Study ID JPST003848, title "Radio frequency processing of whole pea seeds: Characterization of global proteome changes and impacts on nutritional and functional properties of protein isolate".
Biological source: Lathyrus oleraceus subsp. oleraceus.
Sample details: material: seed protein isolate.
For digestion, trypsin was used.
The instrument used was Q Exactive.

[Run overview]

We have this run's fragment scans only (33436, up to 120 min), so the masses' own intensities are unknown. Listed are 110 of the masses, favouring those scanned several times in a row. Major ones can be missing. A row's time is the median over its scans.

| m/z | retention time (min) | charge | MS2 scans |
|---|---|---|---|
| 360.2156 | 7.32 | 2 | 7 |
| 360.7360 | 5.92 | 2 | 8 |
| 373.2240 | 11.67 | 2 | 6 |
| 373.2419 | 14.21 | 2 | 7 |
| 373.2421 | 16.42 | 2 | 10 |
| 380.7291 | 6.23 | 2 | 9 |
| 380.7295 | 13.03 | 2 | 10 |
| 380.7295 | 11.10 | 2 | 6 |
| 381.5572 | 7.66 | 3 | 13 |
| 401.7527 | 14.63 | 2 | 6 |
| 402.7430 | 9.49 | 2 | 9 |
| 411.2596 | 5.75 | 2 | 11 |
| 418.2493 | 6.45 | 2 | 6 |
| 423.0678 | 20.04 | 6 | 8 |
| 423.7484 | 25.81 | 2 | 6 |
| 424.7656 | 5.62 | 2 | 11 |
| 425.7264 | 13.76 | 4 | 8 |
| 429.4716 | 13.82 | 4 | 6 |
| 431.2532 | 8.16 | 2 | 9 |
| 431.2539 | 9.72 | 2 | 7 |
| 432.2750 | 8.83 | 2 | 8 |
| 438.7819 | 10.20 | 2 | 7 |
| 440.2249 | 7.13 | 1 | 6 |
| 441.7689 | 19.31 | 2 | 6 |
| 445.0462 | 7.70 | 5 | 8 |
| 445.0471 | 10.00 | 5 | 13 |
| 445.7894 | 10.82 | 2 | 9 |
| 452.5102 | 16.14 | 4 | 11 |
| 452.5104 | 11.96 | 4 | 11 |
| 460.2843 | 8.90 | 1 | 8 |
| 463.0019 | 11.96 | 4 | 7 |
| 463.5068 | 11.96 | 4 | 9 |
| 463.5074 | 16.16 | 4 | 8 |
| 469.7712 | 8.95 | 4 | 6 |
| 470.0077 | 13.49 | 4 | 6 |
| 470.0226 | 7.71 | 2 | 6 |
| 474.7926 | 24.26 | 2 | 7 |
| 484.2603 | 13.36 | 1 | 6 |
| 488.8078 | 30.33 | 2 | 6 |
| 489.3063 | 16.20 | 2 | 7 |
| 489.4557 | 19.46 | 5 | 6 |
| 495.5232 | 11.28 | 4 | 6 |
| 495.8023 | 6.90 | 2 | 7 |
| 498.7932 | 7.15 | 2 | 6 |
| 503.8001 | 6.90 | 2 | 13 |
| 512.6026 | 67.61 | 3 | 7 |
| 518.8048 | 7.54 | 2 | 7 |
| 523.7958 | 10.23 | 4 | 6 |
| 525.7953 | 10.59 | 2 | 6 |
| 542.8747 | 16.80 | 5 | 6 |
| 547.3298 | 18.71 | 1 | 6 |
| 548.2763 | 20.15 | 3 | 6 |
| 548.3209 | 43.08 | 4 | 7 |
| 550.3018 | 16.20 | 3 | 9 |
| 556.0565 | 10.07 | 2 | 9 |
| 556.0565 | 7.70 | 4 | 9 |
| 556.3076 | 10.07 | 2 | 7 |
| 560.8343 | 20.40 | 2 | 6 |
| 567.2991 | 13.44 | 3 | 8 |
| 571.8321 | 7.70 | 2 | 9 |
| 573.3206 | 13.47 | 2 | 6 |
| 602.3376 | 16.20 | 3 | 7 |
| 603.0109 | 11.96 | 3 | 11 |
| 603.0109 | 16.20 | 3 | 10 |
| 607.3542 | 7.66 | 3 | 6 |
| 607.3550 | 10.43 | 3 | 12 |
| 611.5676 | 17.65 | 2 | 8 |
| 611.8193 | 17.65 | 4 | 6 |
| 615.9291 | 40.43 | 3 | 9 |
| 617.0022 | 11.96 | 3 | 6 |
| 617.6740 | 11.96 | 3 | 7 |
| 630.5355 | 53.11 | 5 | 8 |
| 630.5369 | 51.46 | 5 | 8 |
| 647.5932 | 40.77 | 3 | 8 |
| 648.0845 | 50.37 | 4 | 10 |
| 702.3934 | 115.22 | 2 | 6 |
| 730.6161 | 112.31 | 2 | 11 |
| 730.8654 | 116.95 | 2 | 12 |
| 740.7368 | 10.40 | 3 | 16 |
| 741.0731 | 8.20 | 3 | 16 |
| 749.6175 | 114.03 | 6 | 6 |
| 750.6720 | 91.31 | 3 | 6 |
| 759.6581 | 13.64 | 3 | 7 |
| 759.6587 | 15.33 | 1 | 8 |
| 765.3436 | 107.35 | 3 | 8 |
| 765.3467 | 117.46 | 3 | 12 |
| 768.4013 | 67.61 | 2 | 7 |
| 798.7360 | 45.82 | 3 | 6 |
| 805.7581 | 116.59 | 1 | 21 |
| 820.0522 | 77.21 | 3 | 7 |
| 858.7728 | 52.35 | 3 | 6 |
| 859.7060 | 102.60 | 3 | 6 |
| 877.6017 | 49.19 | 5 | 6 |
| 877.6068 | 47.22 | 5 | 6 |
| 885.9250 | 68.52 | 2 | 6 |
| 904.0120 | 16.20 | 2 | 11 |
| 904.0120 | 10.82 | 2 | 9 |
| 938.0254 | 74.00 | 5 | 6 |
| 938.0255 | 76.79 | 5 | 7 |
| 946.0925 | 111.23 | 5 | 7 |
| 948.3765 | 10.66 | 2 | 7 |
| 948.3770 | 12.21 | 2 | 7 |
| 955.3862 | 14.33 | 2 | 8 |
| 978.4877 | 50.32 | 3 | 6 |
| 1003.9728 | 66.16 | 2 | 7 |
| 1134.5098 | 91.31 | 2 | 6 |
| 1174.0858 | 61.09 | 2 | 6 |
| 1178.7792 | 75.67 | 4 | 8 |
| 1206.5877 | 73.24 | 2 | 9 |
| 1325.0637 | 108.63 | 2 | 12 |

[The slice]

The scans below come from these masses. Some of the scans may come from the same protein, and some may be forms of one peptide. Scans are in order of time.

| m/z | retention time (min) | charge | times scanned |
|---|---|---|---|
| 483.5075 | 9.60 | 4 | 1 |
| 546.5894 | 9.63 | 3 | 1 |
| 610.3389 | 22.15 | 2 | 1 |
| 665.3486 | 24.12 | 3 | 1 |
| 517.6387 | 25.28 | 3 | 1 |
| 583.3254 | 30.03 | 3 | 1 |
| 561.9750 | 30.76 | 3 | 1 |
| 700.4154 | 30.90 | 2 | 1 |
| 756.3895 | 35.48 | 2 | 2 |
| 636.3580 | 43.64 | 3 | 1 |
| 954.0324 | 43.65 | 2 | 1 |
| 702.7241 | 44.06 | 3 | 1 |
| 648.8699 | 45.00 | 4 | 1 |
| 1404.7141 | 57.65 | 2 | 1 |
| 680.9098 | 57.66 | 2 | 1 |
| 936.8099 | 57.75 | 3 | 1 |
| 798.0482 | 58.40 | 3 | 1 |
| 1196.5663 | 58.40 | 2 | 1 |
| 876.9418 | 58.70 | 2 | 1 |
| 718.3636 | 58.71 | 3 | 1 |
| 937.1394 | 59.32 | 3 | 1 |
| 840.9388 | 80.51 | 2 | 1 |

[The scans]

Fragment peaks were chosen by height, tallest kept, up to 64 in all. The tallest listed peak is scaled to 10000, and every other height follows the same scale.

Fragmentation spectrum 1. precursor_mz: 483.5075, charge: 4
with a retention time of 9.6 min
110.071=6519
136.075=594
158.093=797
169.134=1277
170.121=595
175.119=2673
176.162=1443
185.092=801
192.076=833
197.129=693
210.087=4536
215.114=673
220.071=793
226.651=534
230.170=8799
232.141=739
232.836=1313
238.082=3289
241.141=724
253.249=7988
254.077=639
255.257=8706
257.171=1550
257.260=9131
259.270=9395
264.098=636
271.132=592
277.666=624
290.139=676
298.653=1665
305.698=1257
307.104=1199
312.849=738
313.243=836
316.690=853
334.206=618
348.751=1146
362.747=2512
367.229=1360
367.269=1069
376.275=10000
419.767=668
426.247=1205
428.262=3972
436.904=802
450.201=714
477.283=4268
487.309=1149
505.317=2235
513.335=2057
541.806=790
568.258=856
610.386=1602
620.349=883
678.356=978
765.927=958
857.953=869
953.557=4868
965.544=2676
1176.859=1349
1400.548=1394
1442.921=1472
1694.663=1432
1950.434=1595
Identified fragments:
y1 +K[TMT6plex] 376.275
y2 +E 505.317
y3 +D 620.349
b2++ +[TMT6plex]-K[TMT6plex]H 362.747
b3++ +N 419.767
b4 +D 953.557
b4++ 477.283
b5++ +E 541.806
y2-H2O 487.309
imm. H 110.071
tag ion 230.170
Match: [TMT6plex]-K[TMT6plex]HNDEGGDDEK[TMT6plex]
Match probability: 95%
Other contenders: none
Protein: Uncharacterized protein (KIW84_032973, A0A9D4XWD7)

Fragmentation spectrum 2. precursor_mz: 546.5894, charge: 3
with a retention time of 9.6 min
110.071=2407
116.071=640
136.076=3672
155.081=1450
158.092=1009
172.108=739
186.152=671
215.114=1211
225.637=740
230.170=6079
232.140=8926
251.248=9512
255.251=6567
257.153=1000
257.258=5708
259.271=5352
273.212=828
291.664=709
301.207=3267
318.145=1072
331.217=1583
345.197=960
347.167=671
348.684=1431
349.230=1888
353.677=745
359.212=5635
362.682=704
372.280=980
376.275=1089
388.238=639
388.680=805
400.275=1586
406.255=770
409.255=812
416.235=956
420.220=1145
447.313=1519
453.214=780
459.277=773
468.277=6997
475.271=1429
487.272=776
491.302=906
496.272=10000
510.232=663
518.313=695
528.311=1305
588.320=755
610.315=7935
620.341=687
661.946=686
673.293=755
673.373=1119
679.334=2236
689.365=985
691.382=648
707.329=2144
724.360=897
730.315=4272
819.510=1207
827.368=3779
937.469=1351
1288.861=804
Identified fragments:
y2 +GR 232.140
y3 +D 347.167
y4 +Y 510.232
y5 +Y 673.293
y6 +G 730.315
y7 +P 827.368
b1 +[TMT6plex]-E 359.212
b2 +H 496.272
b3 +N 610.315
b4 +N 724.360
b4++ 362.682
y1-NH3 158.092
y2-NH3 215.114
b4-NH3 707.329
b4-H2O++ 353.677
a1 331.217
a2 468.277
internal-PG 155.081
internal-PGY 318.145
imm. H 110.071
imm. Y 136.076
tag ion 230.170
Match: [TMT6plex]-EHNNSPGYYDGR
Match probability: 99%
Other contenders: none
Protein: a variant or close relative of Ribulose bisphosphate carboxylase small subunit, chloroplastic 3 (RBCS.3A, P07689)

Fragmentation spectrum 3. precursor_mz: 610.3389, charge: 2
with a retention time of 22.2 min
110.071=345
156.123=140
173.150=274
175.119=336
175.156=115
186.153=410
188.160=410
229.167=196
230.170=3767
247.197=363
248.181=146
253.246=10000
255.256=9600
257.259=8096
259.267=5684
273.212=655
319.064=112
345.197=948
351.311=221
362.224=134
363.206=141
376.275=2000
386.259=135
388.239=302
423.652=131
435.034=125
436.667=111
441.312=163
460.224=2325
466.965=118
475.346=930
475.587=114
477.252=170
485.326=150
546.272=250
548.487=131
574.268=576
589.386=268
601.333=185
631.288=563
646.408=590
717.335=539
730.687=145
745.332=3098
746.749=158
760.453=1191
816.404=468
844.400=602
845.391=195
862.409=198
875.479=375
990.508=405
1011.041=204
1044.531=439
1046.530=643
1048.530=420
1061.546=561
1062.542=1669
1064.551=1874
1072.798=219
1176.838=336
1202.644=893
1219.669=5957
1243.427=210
Identified fragments:
y1 +K[TMT6plex] 376.275
y2 +V 475.346
y3 +N 589.386
y4 +G 646.408
y5 +N 760.453
y6 +D 875.479
b1 +[TMT6plex]-D 345.197
b2 +D 460.224
b3 +N 574.268
b4 +G 631.288
b5 +N 745.332
b6 +V 844.400
a3 546.272
a5 717.335
a6 816.404
precursor-H2O++ 601.333
precursor 1219.669
tag ion 230.170
Match: [TMT6plex]-DDNGNVK[TMT6plex]
Match probability: 99%
Other contenders: none
Protein: Stromal 70 kDa heat shock-related protein, chloroplastic (HSP70, Q02028)

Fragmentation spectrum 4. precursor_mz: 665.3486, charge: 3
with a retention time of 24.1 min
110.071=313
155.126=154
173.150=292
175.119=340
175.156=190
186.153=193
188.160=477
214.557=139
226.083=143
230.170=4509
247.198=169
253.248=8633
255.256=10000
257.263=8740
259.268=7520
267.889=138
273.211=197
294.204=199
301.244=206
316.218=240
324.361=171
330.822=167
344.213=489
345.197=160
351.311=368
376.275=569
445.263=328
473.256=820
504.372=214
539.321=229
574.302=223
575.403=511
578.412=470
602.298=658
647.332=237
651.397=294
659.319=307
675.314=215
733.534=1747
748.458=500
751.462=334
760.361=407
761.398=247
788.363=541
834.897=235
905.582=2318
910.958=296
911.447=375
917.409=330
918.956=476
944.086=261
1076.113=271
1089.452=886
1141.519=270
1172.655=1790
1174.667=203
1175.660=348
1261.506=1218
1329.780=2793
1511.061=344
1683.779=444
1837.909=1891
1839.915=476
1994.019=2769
Identified fragments:
y1 +K[TMT6plex] 376.275
y2 +K[TMT6plex] 733.534
y4 +GD 905.582
y6++ +GD 539.321
y10++ 761.398
b1 +[TMT6plex]-N 344.213
b2 +E 473.256
b3 +E 602.298
b4 +G 659.319
b5 +E 788.363
b6 +E 917.409
b8 +GD 1089.452
b10 +GD 1261.506
a1 316.218
a2 445.263
a3 574.302
precursor 1994.019
tag ion 230.170
Match: [TMT6plex]-NEEGEEGDGDK[TMT6plex]K[TMT6plex]
Match probability: 99%
Other contenders: none
Protein: Uncharacterized protein (KIW84_032973, A0A9D4XWD7)

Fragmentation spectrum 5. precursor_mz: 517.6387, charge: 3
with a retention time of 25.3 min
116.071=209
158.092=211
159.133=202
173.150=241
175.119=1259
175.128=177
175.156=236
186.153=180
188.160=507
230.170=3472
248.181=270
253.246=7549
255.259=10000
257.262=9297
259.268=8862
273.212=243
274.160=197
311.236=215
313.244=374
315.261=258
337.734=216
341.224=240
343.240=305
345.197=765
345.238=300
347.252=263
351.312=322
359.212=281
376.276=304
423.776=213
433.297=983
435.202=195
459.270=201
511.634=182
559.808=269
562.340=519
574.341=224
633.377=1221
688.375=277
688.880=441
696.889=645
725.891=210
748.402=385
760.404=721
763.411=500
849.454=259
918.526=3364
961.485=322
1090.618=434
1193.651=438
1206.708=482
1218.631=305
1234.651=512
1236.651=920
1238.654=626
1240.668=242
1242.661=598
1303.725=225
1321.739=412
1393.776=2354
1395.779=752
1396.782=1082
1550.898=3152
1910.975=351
Identified fragments:
y1 +K[TMT6plex] 376.276
y2 +G 433.297
y3 +E 562.340
y4 +A 633.377
y5 +D 748.402
y6 +T 849.454
y7 +K[TMT6plex] 1206.708
b1 +[TMT6plex]-D 345.197
b4 +K[TMT6plex]TD 918.526
b6++ +AE 559.808
precursor-H2O+++ 511.634
precursor 1550.898
tag ion 230.170
Match: [TMT6plex]-DK[TMT6plex]TDAEGK[TMT6plex]
Match probability: 90%
Other contenders: none
Protein: Uncharacterized protein (KIW84_032973, A0A9D4XWD7)

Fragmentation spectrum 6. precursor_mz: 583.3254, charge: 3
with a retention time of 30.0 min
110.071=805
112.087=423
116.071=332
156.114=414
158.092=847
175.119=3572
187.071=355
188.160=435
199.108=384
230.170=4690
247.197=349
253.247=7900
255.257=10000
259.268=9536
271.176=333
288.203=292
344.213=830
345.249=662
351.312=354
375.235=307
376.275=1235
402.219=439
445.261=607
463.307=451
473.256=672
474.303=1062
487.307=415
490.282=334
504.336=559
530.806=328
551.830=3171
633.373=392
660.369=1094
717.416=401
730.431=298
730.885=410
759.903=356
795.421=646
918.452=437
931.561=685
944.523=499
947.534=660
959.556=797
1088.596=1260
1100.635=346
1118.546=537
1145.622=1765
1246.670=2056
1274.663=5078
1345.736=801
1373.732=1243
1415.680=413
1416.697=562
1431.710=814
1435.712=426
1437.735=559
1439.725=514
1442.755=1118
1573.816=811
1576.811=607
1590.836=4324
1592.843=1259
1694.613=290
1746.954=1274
Identified fragments:
y1 +R 175.119
y2 +I 288.203
y3 +S 375.235
y4 +V 474.303
y6 +GE 660.369
y8 +EE 918.452
b1 +[TMT6plex]-N 344.213
b2 +E 473.256
b4 +K[TMT6plex]E 959.556
b5 +E 1088.596
b6 +G 1145.622
b7 +E 1274.663
b8 +V 1373.732
b9++ +S 730.885
y1-NH3 158.092
y2-NH3 271.176
b9-H2O 1442.755
a2 445.261
a4 931.561
a7 1246.670
a8 1345.736
imm. R-NH3 112.087
tag ion 230.170
Match: [TMT6plex]-NEK[TMT6plex]EEGEVSIR
Match probability: 99%
Other contenders: none
Protein: Uncharacterized protein (KIW84_032973, A0A9D4XWD7)

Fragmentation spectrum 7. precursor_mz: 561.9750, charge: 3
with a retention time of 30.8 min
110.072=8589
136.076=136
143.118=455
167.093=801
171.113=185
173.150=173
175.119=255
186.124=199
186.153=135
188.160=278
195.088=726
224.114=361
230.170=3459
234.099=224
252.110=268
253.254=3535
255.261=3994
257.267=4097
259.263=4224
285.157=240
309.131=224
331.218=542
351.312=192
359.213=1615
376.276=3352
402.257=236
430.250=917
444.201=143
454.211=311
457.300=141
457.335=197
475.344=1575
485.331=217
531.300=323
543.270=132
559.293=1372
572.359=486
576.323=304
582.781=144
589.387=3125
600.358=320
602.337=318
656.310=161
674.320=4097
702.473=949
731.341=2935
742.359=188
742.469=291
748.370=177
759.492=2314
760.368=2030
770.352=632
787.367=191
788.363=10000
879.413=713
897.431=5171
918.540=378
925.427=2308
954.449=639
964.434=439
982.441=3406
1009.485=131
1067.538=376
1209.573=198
Identified fragments:
y1 +K[TMT6plex] 376.276
y2 +V 475.344
y3 +N 589.387
y4 +I 702.473
y5 +G 759.492
b1 +[TMT6plex]-E 359.213
b2 +A 430.250
b3 +E 559.293
b4 +N[Deamidated] 674.320
b5 +G 731.341
b6 +G 788.363
b7 +H 925.427
b8 +G 982.441
b10 +IN 1209.573
y2-H2O 457.335
y3-NH3 572.359
y5-NH3 742.469
b4-H2O 656.310
b6-H2O 770.352
b7-H2O++ 454.211
b8-H2O 964.434
a1 331.218
a2 402.257
a3 531.300
a6 760.368
a7 897.431
a8 954.449
internal-GI-CO 143.118
internal-GH-CO 167.093
internal-GI 171.113
internal-GH 195.088
internal-GGH 252.110
internal-GIN 285.157
internal-GGHG 309.131
imm. H 110.072
tag ion 230.170
Match: [TMT6plex]-EAEN[Deamidated]GGHGINVK[TMT6plex]
Match probability: 99%
Other contenders: none
Protein: Uncharacterized protein (KIW84_032973, A0A9D4XWD7)

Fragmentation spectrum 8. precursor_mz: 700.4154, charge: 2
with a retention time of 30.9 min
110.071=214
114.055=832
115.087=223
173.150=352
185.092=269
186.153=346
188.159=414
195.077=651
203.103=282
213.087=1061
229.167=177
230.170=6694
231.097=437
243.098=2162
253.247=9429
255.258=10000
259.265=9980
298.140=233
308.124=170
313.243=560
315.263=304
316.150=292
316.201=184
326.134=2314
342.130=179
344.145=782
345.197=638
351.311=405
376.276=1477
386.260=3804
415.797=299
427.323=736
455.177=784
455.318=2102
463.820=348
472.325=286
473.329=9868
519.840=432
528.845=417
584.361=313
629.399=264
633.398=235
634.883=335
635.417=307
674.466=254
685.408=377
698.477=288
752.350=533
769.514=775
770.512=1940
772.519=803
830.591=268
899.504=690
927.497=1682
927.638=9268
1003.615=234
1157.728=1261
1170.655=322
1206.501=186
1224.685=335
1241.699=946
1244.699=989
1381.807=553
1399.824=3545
Identified fragments:
y1 +K[TMT6plex] 376.276
y2 +P 473.329
y3 +K[TMT6plex] 830.591
y4 +P 927.638
y5++ +E 528.845
y6 +T 1157.728
b1 +[Acetyl]-A 114.055
b2 +E 243.098
b3 +T 344.145
b6 +EPK[TMT6plex] 927.497
y2-H2O 455.318
y5-H2O++ 519.840
y7-H2O++ 634.883
b3-H2O 326.134
b4-H2O 455.177
a3 316.150
a6 899.504
precursor 1399.824
internal-EPK[TMT6plex] 584.361
internal-TEPK[TMT6plex] 685.408
tag ion 230.170
Match: [Acetyl]-AETEPK[TMT6plex]PK[TMT6plex]
Match probability: 99%
Other contenders: none
Protein: Uncharacterized protein (KIW84_045845, A0A9D4XJL4)

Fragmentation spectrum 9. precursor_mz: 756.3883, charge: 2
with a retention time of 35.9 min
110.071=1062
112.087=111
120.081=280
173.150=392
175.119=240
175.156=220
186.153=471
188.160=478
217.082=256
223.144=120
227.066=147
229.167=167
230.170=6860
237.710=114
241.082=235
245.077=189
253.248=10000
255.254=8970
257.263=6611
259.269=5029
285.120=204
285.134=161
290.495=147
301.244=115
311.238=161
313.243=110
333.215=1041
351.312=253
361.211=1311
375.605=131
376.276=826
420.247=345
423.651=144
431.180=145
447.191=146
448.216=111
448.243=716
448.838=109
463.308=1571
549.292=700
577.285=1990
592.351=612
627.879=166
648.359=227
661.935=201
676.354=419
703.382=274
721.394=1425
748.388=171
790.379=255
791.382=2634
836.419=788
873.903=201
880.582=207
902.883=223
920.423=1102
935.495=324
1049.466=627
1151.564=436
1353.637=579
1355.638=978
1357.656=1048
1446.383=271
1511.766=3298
Identified fragments:
y1 +K[TMT6plex] 376.276
y2 +S 463.308
y3 +E 592.351
y4 +E 721.394
y5 +D 836.419
y6 +V 935.495
y8 +SE 1151.564
b1 +[TMT6plex]-M 361.211
b2 +S 448.243
b3 +E 577.285
b4 +V 676.354
b5 +D 791.382
b6 +E 920.423
b7 +E 1049.466
y4-H2O 703.382
a1 333.215
a2 420.247
a3 549.292
a4 648.359
precursor 1511.766
internal-SEVD 431.180
tag ion 230.170
Match: [TMT6plex]-MSEVDEESK[TMT6plex]
Match probability: 99%
Other contenders: none
Protein: Stromal 70 kDa heat shock-related protein, chloroplastic (HSP70, Q02028)

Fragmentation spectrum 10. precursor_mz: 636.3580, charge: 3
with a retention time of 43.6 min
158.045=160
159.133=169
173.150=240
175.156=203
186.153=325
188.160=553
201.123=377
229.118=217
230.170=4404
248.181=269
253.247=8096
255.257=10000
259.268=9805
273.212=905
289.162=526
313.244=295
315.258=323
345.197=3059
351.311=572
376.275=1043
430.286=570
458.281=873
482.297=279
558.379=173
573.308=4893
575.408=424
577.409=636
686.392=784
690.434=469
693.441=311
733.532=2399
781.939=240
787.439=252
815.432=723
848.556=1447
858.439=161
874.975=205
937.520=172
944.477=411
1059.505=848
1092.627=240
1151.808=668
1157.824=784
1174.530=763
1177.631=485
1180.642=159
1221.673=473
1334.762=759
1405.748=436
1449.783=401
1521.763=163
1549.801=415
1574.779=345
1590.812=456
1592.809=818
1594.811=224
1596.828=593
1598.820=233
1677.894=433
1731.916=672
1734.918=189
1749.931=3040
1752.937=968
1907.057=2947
Identified fragments:
y1 +K[TMT6plex] 376.275
y2 +K[TMT6plex] 733.532
y3 +D 848.556
y4++ +D 482.297
y5 +E 1092.627
y6 +E 1221.673
y7 +I 1334.762
y8 +D 1449.783
y9++ +I 781.939
b1 +[TMT6plex]-D 345.197
b2 +I 458.281
b3 +D 573.308
b4 +I 686.392
b5 +E 815.432
b6 +E 944.477
b7 +D 1059.505
b8 +D 1174.530
a2 430.286
a5 787.439
precursor 1907.057
tag ion 230.170
Match: [TMT6plex]-DIDIEEDDK[TMT6plex]K[TMT6plex]
Match probability: 99%
Other contenders: none
Protein: Uncharacterized protein (KIW84_032973, A0A9D4XWD7)

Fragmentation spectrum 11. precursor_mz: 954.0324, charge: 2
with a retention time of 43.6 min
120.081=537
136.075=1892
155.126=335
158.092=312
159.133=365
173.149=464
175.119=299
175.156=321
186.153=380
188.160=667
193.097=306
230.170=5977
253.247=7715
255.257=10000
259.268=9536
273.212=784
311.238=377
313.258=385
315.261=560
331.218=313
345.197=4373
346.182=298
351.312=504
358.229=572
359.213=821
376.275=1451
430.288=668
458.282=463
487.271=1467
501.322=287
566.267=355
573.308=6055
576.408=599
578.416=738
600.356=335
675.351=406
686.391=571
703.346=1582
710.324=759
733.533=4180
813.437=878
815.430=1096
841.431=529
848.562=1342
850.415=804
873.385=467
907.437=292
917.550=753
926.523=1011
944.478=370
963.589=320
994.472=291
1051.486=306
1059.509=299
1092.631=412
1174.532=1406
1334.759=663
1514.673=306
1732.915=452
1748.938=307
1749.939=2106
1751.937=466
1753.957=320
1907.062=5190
The same neutral mass as scan 10, in a different charge state and at about the same time. The peaks in common include scan 10's b6, b7, b8, y1, y2, y3, y5 and y7.
Identified fragments:
y1 +K[TMT6plex] 376.275
y2 +K[TMT6plex] 733.533
y3 +D 848.562
y4 +D 963.589
y5 +E 1092.631
y7 +IE 1334.759
b1 +[TMT6plex]-D 345.197
b2 +I 458.282
b3 +D 573.308
b4 +I 686.391
b5 +E 815.430
b6 +E 944.478
b7 +D 1059.509
b8 +D 1174.532
a2 430.288
precursor 1907.062
tag ion 230.170
Match: [TMT6plex]-DIDIEEDDK[TMT6plex]K[TMT6plex]
Match probability: 99%
Other contenders: none
Protein: Uncharacterized protein (KIW84_032973, A0A9D4XWD7)
Another precursor seems to contribute: [TMT6plex]-QESEFGSGYGDGAQESEYGSGYGGGR [z=3] - y1 175.119, y4 346.182, b2 487.271, y6 566.267, b4 703.346, y8 710.324, b5 850.415, y9 873.385, b6 907.437, b7 994.472, b8 1051.486

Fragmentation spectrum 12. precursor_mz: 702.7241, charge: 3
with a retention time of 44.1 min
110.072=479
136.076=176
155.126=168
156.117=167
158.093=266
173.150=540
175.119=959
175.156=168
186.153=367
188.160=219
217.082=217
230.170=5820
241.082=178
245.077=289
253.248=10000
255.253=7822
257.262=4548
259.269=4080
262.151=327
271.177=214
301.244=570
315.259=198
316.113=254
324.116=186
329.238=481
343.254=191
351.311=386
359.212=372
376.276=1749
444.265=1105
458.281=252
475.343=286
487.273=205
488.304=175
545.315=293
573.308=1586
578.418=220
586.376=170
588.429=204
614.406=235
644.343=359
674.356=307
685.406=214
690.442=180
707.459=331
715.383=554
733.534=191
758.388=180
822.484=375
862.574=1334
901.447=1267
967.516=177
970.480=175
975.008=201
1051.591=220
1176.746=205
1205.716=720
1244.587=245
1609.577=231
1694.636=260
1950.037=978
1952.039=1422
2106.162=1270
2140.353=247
Identified fragments:
y1 +K[TMT6plex] 376.276
y2 +K[TMT6plex] 733.534
y3 +E 862.574
y6 +VED 1205.716
b1 +[TMT6plex]-V 329.238
b2 +D 444.265
b3 +E 573.308
b4 +A 644.343
b5 +A 715.383
b7 +AD 901.447
b10 +VED 1244.587
a1 301.244
a3 545.315
precursor 2106.162
tag ion 230.170
Match: [TMT6plex]-VDEAAADVEDEK[TMT6plex]K[TMT6plex]
Match probability: 99%
Other contenders: none
Protein: Centromere/microtubule-binding protein cbf5 (KIW84_073969, A0A9D4VRF9)

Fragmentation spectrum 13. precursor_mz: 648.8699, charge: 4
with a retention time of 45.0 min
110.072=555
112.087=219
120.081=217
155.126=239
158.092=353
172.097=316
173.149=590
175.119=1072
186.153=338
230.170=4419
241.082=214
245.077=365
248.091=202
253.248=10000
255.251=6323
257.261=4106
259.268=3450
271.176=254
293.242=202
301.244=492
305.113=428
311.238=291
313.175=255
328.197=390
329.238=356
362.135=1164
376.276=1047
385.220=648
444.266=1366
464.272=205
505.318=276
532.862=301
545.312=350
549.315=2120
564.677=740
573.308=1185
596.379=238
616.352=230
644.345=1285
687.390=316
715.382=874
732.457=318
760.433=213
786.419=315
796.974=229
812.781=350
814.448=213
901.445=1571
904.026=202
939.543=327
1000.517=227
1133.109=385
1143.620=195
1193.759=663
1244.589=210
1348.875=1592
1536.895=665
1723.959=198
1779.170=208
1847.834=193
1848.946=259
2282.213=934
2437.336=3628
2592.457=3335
Against scan 12, the neutral mass is about 486.30 Da heavier. Recurring here: scan 12's b1, b2, b3, b4, b5, b7, b10 and y1. Moved by the same mass: that scan's y3 to 1348.875 (y5 here).
Identified fragments:
y1 +K[TMT6plex] 376.276
y2 +E 505.318
y5 +EK[TMT6plex]K[TMT6plex] 1348.875
y6++ +D 732.457
y7++ +E 796.974
y8+++ +V 564.677
y9++ +D 904.026
y10++ +A 939.543
b1 +[TMT6plex]-V 329.238
b2 +D 444.266
b3 +E 573.308
b4 +A 644.345
b5 +A 715.382
b6 +A 786.419
b7 +D 901.445
b8 +V 1000.517
b10 +ED 1244.589
a1 301.244
a3 545.312
a4 616.352
a5 687.390
precursor 2592.457
tag ion 230.170
Match: [TMT6plex]-VDEAAADVEDEK[TMT6plex]K[TMT6plex]EK[TMT6plex]
Match probability: 99%
Other contenders: none
Protein: Centromere/microtubule-binding protein cbf5 (KIW84_073969, A0A9D4VRF9)

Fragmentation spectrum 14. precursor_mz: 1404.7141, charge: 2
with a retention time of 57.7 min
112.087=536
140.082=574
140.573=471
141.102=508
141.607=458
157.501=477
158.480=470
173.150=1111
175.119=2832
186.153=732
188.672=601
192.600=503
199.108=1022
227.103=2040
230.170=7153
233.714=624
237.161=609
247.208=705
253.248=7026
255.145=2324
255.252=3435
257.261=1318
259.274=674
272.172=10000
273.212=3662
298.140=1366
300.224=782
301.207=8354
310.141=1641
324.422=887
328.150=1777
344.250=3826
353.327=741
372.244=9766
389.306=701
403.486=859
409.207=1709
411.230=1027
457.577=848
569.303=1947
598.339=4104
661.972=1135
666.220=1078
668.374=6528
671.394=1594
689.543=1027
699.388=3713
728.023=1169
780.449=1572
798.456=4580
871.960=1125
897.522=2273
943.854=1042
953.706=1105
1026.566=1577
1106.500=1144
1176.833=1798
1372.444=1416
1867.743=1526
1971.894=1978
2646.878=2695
Identified fragments:
y1 +R 175.119
y2 +P 272.172
y5 +PAE 569.303
y6 +V 668.374
b1 +[TMT6plex]-A 301.207
b2 +A 372.244
b4 +PE 598.339
b5 +T 699.388
b6 +V 798.456
b7 +V 897.522
b8 +E 1026.566
y2-NH3 255.145
b6-H2O 780.449
a1 273.212
a2 344.250
a5 671.394
internal-PE-CO 199.108
internal-PE 227.103
internal-APE 298.140
internal-PET-H2O 310.141
internal-PET 328.150
imm. R-NH3 112.087
tag ion 230.170
Match: [TMT6plex]-AAPETVVEPEVTVDSTNGDVPAEPR
Match probability: 90%
Other contenders: none
Protein: Ribonuclease (KIW84_051821, A0A9D4WM19)

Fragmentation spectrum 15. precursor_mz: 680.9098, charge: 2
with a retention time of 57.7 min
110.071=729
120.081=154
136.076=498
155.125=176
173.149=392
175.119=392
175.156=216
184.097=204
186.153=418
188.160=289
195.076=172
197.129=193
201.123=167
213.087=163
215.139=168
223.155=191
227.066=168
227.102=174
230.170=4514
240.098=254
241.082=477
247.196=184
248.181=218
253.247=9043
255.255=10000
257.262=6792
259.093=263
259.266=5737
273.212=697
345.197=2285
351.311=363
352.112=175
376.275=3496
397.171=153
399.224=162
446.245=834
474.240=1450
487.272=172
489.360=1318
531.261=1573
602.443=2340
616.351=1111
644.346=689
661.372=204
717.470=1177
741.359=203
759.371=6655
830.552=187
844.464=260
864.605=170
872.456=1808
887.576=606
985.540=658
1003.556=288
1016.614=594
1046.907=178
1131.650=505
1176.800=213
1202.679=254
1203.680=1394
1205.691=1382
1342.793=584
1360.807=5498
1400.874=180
Identified fragments:
y1 +K[TMT6plex] 376.275
y2 +L 489.360
y3 +L 602.443
y4 +D 717.470
y5 +I 830.552
y6 +G 887.576
y7 +E 1016.614
b1 +[TMT6plex]-D 345.197
b2 +E 474.240
b3 +G 531.261
b4 +I 644.346
b5 +D 759.371
b6 +L 872.456
b7 +L 985.540
b5-H2O 741.359
a2 446.245
a4 616.351
a6 844.464
precursor 1360.807
internal-GIDL 399.224
tag ion 230.170
Match: [TMT6plex]-DEGIDLLK[TMT6plex]
Match probability: 99%
Other contenders: none
Protein: Stromal 70 kDa heat shock-related protein, chloroplastic (HSP70, Q02028)

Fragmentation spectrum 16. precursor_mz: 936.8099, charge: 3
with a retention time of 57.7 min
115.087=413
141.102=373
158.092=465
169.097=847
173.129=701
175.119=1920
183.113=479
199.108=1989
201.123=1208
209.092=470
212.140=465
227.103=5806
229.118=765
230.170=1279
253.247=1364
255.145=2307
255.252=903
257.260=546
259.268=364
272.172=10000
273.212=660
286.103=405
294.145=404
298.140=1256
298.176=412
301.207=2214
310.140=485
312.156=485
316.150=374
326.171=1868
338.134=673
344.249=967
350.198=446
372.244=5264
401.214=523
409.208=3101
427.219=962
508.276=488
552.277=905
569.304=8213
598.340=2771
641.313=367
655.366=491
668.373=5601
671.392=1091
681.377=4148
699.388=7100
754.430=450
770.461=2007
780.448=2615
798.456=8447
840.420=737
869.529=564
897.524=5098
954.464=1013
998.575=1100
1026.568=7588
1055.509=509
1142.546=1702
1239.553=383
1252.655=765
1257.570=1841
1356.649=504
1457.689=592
The same neutral mass as scan 14, in a different charge state and at about the same time. The peaks in common include that scan's b5, b6, b7, b8, y1, y2, y5 and y6.
Identified fragments:
y1 +R 175.119
y2 +P 272.172
y3 +E 401.214
y5 +PA 569.304
y6 +V 668.373
y8 +GD 840.420
y9 +N 954.464
y10 +T 1055.509
y11 +S 1142.546
y12 +D 1257.570
y13 +V 1356.649
y14 +T 1457.689
b1 +[TMT6plex]-A 301.207
b2 +A 372.244
b4 +PE 598.340
b5 +T 699.388
b6 +V 798.456
b7 +V 897.524
b8 +E 1026.568
b10 +PE 1252.655
y1-NH3 158.092
y2-NH3 255.145
y5-NH3 552.277
y12-H2O 1239.553
b5-H2O 681.377
b6-H2O 780.448
a1 273.212
a2 344.249
a5 671.392
a6 770.461
a7 869.529
a8 998.575
internal-AP-CO 141.102
internal-AP 169.097
internal-TV-CO 173.129
internal-TV-H2O 183.113
internal-PE-CO 199.108
internal-TV 201.123
internal-PE-H2O 209.092
internal-PE 227.103
internal-VE 229.118
internal-APE 298.140
internal-DVP 312.156
internal-TVD 316.150
internal-VEP 326.171
internal-PETV 427.219
internal-PEVTVD 641.313
tag ion 230.170
Match: [TMT6plex]-AAPETVVEPEVTVDSTNGDVPAEPR
Match probability: 99%
Other contenders: none
Protein: Ribonuclease (KIW84_051821, A0A9D4WM19)

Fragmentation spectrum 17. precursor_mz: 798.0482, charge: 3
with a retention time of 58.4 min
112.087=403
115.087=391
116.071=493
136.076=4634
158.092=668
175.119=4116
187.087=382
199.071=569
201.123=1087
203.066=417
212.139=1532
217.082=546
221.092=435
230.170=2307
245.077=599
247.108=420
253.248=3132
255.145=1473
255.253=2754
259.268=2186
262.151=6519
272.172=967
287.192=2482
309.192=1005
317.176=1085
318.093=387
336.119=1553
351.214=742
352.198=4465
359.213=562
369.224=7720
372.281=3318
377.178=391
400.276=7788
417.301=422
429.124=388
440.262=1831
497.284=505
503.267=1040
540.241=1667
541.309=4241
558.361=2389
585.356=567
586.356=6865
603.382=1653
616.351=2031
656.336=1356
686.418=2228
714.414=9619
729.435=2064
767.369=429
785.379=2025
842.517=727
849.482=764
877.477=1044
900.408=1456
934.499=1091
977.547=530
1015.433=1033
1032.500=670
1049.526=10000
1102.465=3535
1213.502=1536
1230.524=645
Identified fragments:
y1 +R 175.119
y2 +P 272.172
y3 +P 369.224
y4 +A 440.262
y5 +T 541.309
y6 +D 656.336
y7 +E 785.379
y8 +D 900.408
y9 +D 1015.433
y10 +S 1102.465
y11 +Q 1230.524
b1 +[TMT6plex]-G 287.192
b2 +I 400.276
b3 +W 586.356
b4 +Q 714.414
b5 +Y 877.477
b6 +G 934.499
b7 +D 1049.526
y1-NH3 158.092
y2-NH3 255.145
y3-H2O 351.214
y3-NH3 352.198
y5-H2O++ 262.151
y7-H2O 767.369
y11-NH3 1213.502
b7-NH3 1032.500
a2 372.281
a3 558.361
a4 686.418
a5 849.482
internal-DT-H2O 199.071
internal-SD 203.066
internal-DT 217.082
internal-YG 221.092
internal-DE 245.077
internal-SDD 318.093
internal-YGD 336.119
imm. R-NH3 112.087
imm. Y 136.076
tag ion 230.170
Match: [TMT6plex]-GIWQYGDIQSDDEDTAPPR
Match probability: 99%
Other contenders: none
Protein: Ribonuclease (KIW84_051821, A0A9D4WM19)

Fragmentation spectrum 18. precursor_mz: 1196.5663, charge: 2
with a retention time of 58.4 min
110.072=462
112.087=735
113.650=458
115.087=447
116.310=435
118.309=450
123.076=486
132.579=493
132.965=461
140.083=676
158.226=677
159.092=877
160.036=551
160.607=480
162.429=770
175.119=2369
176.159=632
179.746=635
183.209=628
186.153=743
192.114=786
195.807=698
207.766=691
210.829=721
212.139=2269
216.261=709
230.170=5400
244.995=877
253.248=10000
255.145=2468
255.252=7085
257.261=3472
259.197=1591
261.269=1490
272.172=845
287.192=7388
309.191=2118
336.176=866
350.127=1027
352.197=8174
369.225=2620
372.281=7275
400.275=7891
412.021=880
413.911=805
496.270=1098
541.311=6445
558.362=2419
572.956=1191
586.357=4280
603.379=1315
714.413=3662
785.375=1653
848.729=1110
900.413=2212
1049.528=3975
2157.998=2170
The same neutral mass as scan 17, in a different charge state and at about the same time. The peaks in common include scan 17's b4, b7, y1, y2, y3, y5, y7 and y8.
Identified fragments:
y1 +R 175.119
y2 +P 272.172
y3 +P 369.225
y5 +TA 541.311
y7 +ED 785.375
y8 +D 900.413
b1 +[TMT6plex]-G 287.192
b2 +I 400.275
b3 +W 586.357
b4 +Q 714.413
b7 +YGD 1049.528
y2-NH3 255.145
y3-NH3 352.197
a1 259.197
a2 372.281
a3 558.362
imm. R-NH3 112.087
imm. W 159.092
tag ion 230.170
Match: [TMT6plex]-GIWQYGDIQSDDEDTAPPR
Match probability: 99%
Other contenders: none
Protein: Ribonuclease (KIW84_051821, A0A9D4WM19)

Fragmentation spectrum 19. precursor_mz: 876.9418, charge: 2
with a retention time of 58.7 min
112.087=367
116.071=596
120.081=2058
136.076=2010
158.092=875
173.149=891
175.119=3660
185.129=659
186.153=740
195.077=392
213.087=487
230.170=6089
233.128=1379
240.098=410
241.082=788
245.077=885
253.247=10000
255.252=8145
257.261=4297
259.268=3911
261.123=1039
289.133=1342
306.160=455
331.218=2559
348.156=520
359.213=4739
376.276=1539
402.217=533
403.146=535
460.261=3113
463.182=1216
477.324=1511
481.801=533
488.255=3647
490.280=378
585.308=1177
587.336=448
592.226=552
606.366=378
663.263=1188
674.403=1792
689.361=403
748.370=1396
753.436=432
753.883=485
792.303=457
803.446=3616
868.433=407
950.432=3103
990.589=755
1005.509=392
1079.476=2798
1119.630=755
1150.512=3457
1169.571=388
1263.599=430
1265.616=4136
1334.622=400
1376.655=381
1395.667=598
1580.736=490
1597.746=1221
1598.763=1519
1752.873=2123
Identified fragments:
y1 +R 175.119
y2 +M 306.160
y4 +AL 490.280
y6 +AI 674.403
y7 +E 803.446
y9 +SD 1005.509
y11 +PY 1265.616
b1 +[TMT6plex]-E 359.213
b2 +E 488.255
b3 +P 585.308
b4 +Y 748.370
b6 +SD 950.432
b7 +E 1079.476
b8 +A 1150.512
b9 +I 1263.599
b10 +A 1334.622
y1-NH3 158.092
y2-NH3 289.133
y3-NH3 402.217
y12-H2O 1376.655
a1 331.218
a2 460.261
precursor-NH3++ 868.433
precursor 1752.873
internal-AI 185.129
internal-PY-CO 233.128
internal-DE 245.077
internal-PY 261.123
internal-PYS 348.156
internal-SDEA 403.146
internal-PYSD 463.182
internal-PYSDE 592.226
internal-PYSDEA 663.263
imm. R-NH3 112.087
imm. Y 136.076
tag ion 230.170
Match: [TMT6plex]-EEPYSDEAIALMR
Match probability: 99%
Other contenders: none
Protein: Ribonuclease (KIW84_051821, A0A9D4WM19)

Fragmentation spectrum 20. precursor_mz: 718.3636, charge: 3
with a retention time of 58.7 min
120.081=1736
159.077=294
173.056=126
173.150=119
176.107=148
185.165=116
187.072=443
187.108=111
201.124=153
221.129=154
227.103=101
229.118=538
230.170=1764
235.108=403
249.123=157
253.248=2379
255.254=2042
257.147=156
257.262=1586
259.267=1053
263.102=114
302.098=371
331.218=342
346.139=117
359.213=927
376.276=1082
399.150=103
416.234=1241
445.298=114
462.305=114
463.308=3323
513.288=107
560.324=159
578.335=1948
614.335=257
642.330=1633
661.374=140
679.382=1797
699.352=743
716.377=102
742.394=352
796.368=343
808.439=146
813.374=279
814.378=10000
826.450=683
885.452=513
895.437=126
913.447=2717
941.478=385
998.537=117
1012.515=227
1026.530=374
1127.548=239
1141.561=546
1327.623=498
Identified fragments:
y1 +K[TMT6plex] 376.276
y2 +S 463.308
y3 +D 578.335
y4 +T 679.382
y5 +F 826.450
y6 +D 941.478
y7 +A 1012.515
y8 +D 1127.548
b1 +[TMT6plex]-E 359.213
b2 +G 416.234
b3 +P 513.288
b4 +E 642.330
b5 +G 699.352
b6 +D 814.378
b7 +V 913.447
b8 +I 1026.530
b9 +D 1141.561
b11 +AD 1327.623
y2-H2O 445.298
y3-H2O 560.324
y4-H2O 661.374
y5-H2O 808.439
b6-H2O 796.368
b7-H2O 895.437
a1 331.218
a4 614.335
a7 885.452
a8 998.537
internal-EG-CO 159.077
internal-GD 173.056
internal-EG 187.072
internal-ID-CO 201.124
internal-FT-CO 221.129
internal-PE 227.103
internal-ID 229.118
internal-DF-CO 235.108
internal-FT 249.123
internal-DF 263.102
internal-EGD 302.098
internal-PEGD 399.150
imm. F 120.081
tag ion 230.170
Match: [TMT6plex]-EGPEGDVIDADFTDSK[TMT6plex]
Match probability: 99%
Other contenders: none
Protein: Stromal 70 kDa heat shock-related protein, chloroplastic (HSP70, Q02028)

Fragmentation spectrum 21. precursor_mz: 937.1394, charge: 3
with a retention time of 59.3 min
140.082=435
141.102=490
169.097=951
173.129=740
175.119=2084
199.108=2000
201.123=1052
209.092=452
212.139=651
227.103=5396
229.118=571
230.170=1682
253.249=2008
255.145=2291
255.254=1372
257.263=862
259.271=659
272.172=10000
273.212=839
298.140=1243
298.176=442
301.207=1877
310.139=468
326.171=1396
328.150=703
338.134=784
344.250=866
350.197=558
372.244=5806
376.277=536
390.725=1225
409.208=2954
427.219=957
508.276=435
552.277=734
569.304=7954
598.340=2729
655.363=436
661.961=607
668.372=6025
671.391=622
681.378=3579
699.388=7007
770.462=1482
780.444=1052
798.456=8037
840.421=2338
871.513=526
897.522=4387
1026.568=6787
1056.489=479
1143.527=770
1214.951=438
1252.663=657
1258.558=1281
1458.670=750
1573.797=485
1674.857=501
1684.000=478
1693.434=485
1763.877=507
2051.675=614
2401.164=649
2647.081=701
Compared with scan 14, this peptide measures about 0.98 Da heavier. The peaks in common include that scan's b5, b6, b7, b8, y1, y2, y5 and y6.
Identified fragments:
y1 +R 175.119
y2 +P 272.172
y5 +PAE 569.304
y6 +V 668.372
y8 +GD 840.421
y10 +TN[Deamidated] 1056.489
y11 +S 1143.527
y12 +D 1258.558
y14 +TV 1458.670
b1 +[TMT6plex]-A 301.207
b2 +A 372.244
b4 +PE 598.340
b5 +T 699.388
b6 +V 798.456
b7 +V 897.522
b8 +E 1026.568
b10 +PE 1252.663
y2-NH3 255.145
y5-NH3 552.277
b5-H2O 681.378
b6-H2O 780.444
a1 273.212
a2 344.250
a5 671.391
a6 770.462
internal-AP-CO 141.102
internal-AP 169.097
internal-TV-CO 173.129
internal-PE-CO 199.108
internal-TV 201.123
internal-PE-H2O 209.092
internal-PE 227.103
internal-VE 229.118
internal-APE 298.140
internal-PET-H2O 310.139
internal-VEP 326.171
internal-PET 328.150
internal-PETV 427.219
tag ion 230.170
Match: [TMT6plex]-AAPETVVEPEVTVDSTN[Deamidated]GDVPAEPR
Match probability: 95%
Other contenders: none
Protein: Ribonuclease (KIW84_051821, A0A9D4WM19)

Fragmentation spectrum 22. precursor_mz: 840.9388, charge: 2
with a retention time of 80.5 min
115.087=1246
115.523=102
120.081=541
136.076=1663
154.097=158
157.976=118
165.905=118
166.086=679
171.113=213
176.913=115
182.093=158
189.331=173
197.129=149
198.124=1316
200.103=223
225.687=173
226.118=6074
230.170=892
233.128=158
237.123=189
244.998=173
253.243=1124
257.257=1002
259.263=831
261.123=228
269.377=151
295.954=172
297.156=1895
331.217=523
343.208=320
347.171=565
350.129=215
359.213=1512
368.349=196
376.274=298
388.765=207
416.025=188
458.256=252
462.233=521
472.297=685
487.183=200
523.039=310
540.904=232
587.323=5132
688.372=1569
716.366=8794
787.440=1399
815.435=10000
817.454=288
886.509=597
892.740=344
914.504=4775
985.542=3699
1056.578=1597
Identified fragments:
y1 +F 166.086
y2 +A 237.123
y4 +PQ 462.233
b1 +[TMT6plex]-E 359.213
b2 +L 472.297
b3 +D 587.323
b4 +E 716.366
b5 +V 815.435
b6 +V 914.504
b7 +A 985.542
b8 +A 1056.578
y3-H2O 347.171
a1 331.217
a4 688.372
a5 787.440
a6 886.509
internal-VA 171.113
internal-PQ-CO 198.124
internal-QA 200.103
internal-PQ 226.118
internal-YP-CO 233.128
internal-YP 261.123
internal-PQA 297.156
imm. F 120.081
imm. Y 136.076
tag ion 230.170
Match: [TMT6plex]-ELDEVVAAYPQAF
Match probability: 99%
Other contenders: none
Protein: Ribulose bisphosphate carboxylase small subunit, chloroplastic 3 (RBCS.3A, P07689) (or a close relative)

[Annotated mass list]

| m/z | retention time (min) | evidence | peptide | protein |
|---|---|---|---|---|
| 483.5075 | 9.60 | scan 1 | [TMT6plex]-K[TMT6plex]HNDEGGDDEK[TMT6plex] | Uncharacterized protein (A0A9D4XWD7) |
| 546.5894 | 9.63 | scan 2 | [TMT6plex]-EHNNSPGYYDGR | a variant or close relative of RBCS.3A |
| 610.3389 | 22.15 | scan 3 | [TMT6plex]-DDNGNVK[TMT6plex] | HSP70 |
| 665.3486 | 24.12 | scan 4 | [TMT6plex]-NEEGEEGDGDK[TMT6plex]K[TMT6plex] | Uncharacterized protein (A0A9D4XWD7) |
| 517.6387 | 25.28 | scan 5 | [TMT6plex]-DK[TMT6plex]TDAEGK[TMT6plex] | Uncharacterized protein (A0A9D4XWD7) |
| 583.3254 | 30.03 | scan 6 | [TMT6plex]-NEK[TMT6plex]EEGEVSIR | Uncharacterized protein (A0A9D4XWD7) |
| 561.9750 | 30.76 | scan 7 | [TMT6plex]-EAEN[Deamidated]GGHGINVK[TMT6plex] | Uncharacterized protein (A0A9D4XWD7) |
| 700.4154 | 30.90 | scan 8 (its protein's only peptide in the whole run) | [Acetyl]-AETEPK[TMT6plex]PK[TMT6plex] | Uncharacterized protein (A0A9D4XJL4) (rests on one peptide) |
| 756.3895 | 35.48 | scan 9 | [TMT6plex]-MSEVDEESK[TMT6plex] | HSP70 |
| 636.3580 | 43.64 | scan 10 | [TMT6plex]-DIDIEEDDK[TMT6plex]K[TMT6plex] | Uncharacterized protein (A0A9D4XWD7) |
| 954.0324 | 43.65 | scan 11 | [TMT6plex]-DIDIEEDDK[TMT6plex]K[TMT6plex] | Uncharacterized protein (A0A9D4XWD7) |
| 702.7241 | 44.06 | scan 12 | [TMT6plex]-VDEAAADVEDEK[TMT6plex]K[TMT6plex] | Centromere/microtubule-binding protein cbf5 (A0A9D4VRF9) |
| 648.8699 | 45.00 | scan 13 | [TMT6plex]-VDEAAADVEDEK[TMT6plex]K[TMT6plex]EK[TMT6plex] | Centromere/microtubule-binding protein cbf5 (A0A9D4VRF9) |
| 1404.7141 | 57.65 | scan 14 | [TMT6plex]-AAPETVVEPEVTVDSTNGDVPAEPR | Ribonuclease (A0A9D4WM19) |
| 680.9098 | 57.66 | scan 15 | [TMT6plex]-DEGIDLLK[TMT6plex] | HSP70 |
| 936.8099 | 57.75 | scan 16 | [TMT6plex]-AAPETVVEPEVTVDSTNGDVPAEPR | Ribonuclease (A0A9D4WM19) |
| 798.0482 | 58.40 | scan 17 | [TMT6plex]-GIWQYGDIQSDDEDTAPPR | Ribonuclease (A0A9D4WM19) |
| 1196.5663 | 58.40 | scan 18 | [TMT6plex]-GIWQYGDIQSDDEDTAPPR | Ribonuclease (A0A9D4WM19) |
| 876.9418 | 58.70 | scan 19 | [TMT6plex]-EEPYSDEAIALMR | Ribonuclease (A0A9D4WM19) |
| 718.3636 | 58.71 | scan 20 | [TMT6plex]-EGPEGDVIDADFTDSK[TMT6plex] | HSP70 |
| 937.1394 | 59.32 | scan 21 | [TMT6plex]-AAPETVVEPEVTVDSTN[Deamidated]GDVPAEPR | Ribonuclease (A0A9D4WM19) |
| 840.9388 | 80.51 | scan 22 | [TMT6plex]-ELDEVVAAYPQAF | RBCS.3A (or a close relative) |

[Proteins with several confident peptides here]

- Scans 1, 4, 5, 6, 7, 10 and 11: 6 peptides of Uncharacterized protein (KIW84_032973, A0A9D4XWD7). These scans cover residues 38-48, 54-61, 113-124, 138-158 and 216-227 of its 232 residues.
- Scans 2 and 22: 2 peptides of Ribulose bisphosphate carboxylase small subunit, chloroplastic 3 (RBCS.3A, P07689) or of its close relatives.
- Scans 3, 9, 15 and 20: 4 peptides of Stromal 70 kDa heat shock-related protein, chloroplastic (HSP70, Q02028). These scans cover residues 143-151, 160-166, 308-315 and 691-706 of its 706 residues.
- Scans 12 and 13: 2 peptides of Centromere/microtubule-binding protein cbf5 (KIW84_073969, A0A9D4VRF9). These scans cover residues 487-501 of its 611 residues.
- Scans 14, 16, 17, 18, 19 and 21: 3 peptides of Ribonuclease (KIW84_051821, A0A9D4WM19). These scans cover residues 229-253, 626-638 and 964-982 of its 989 residues.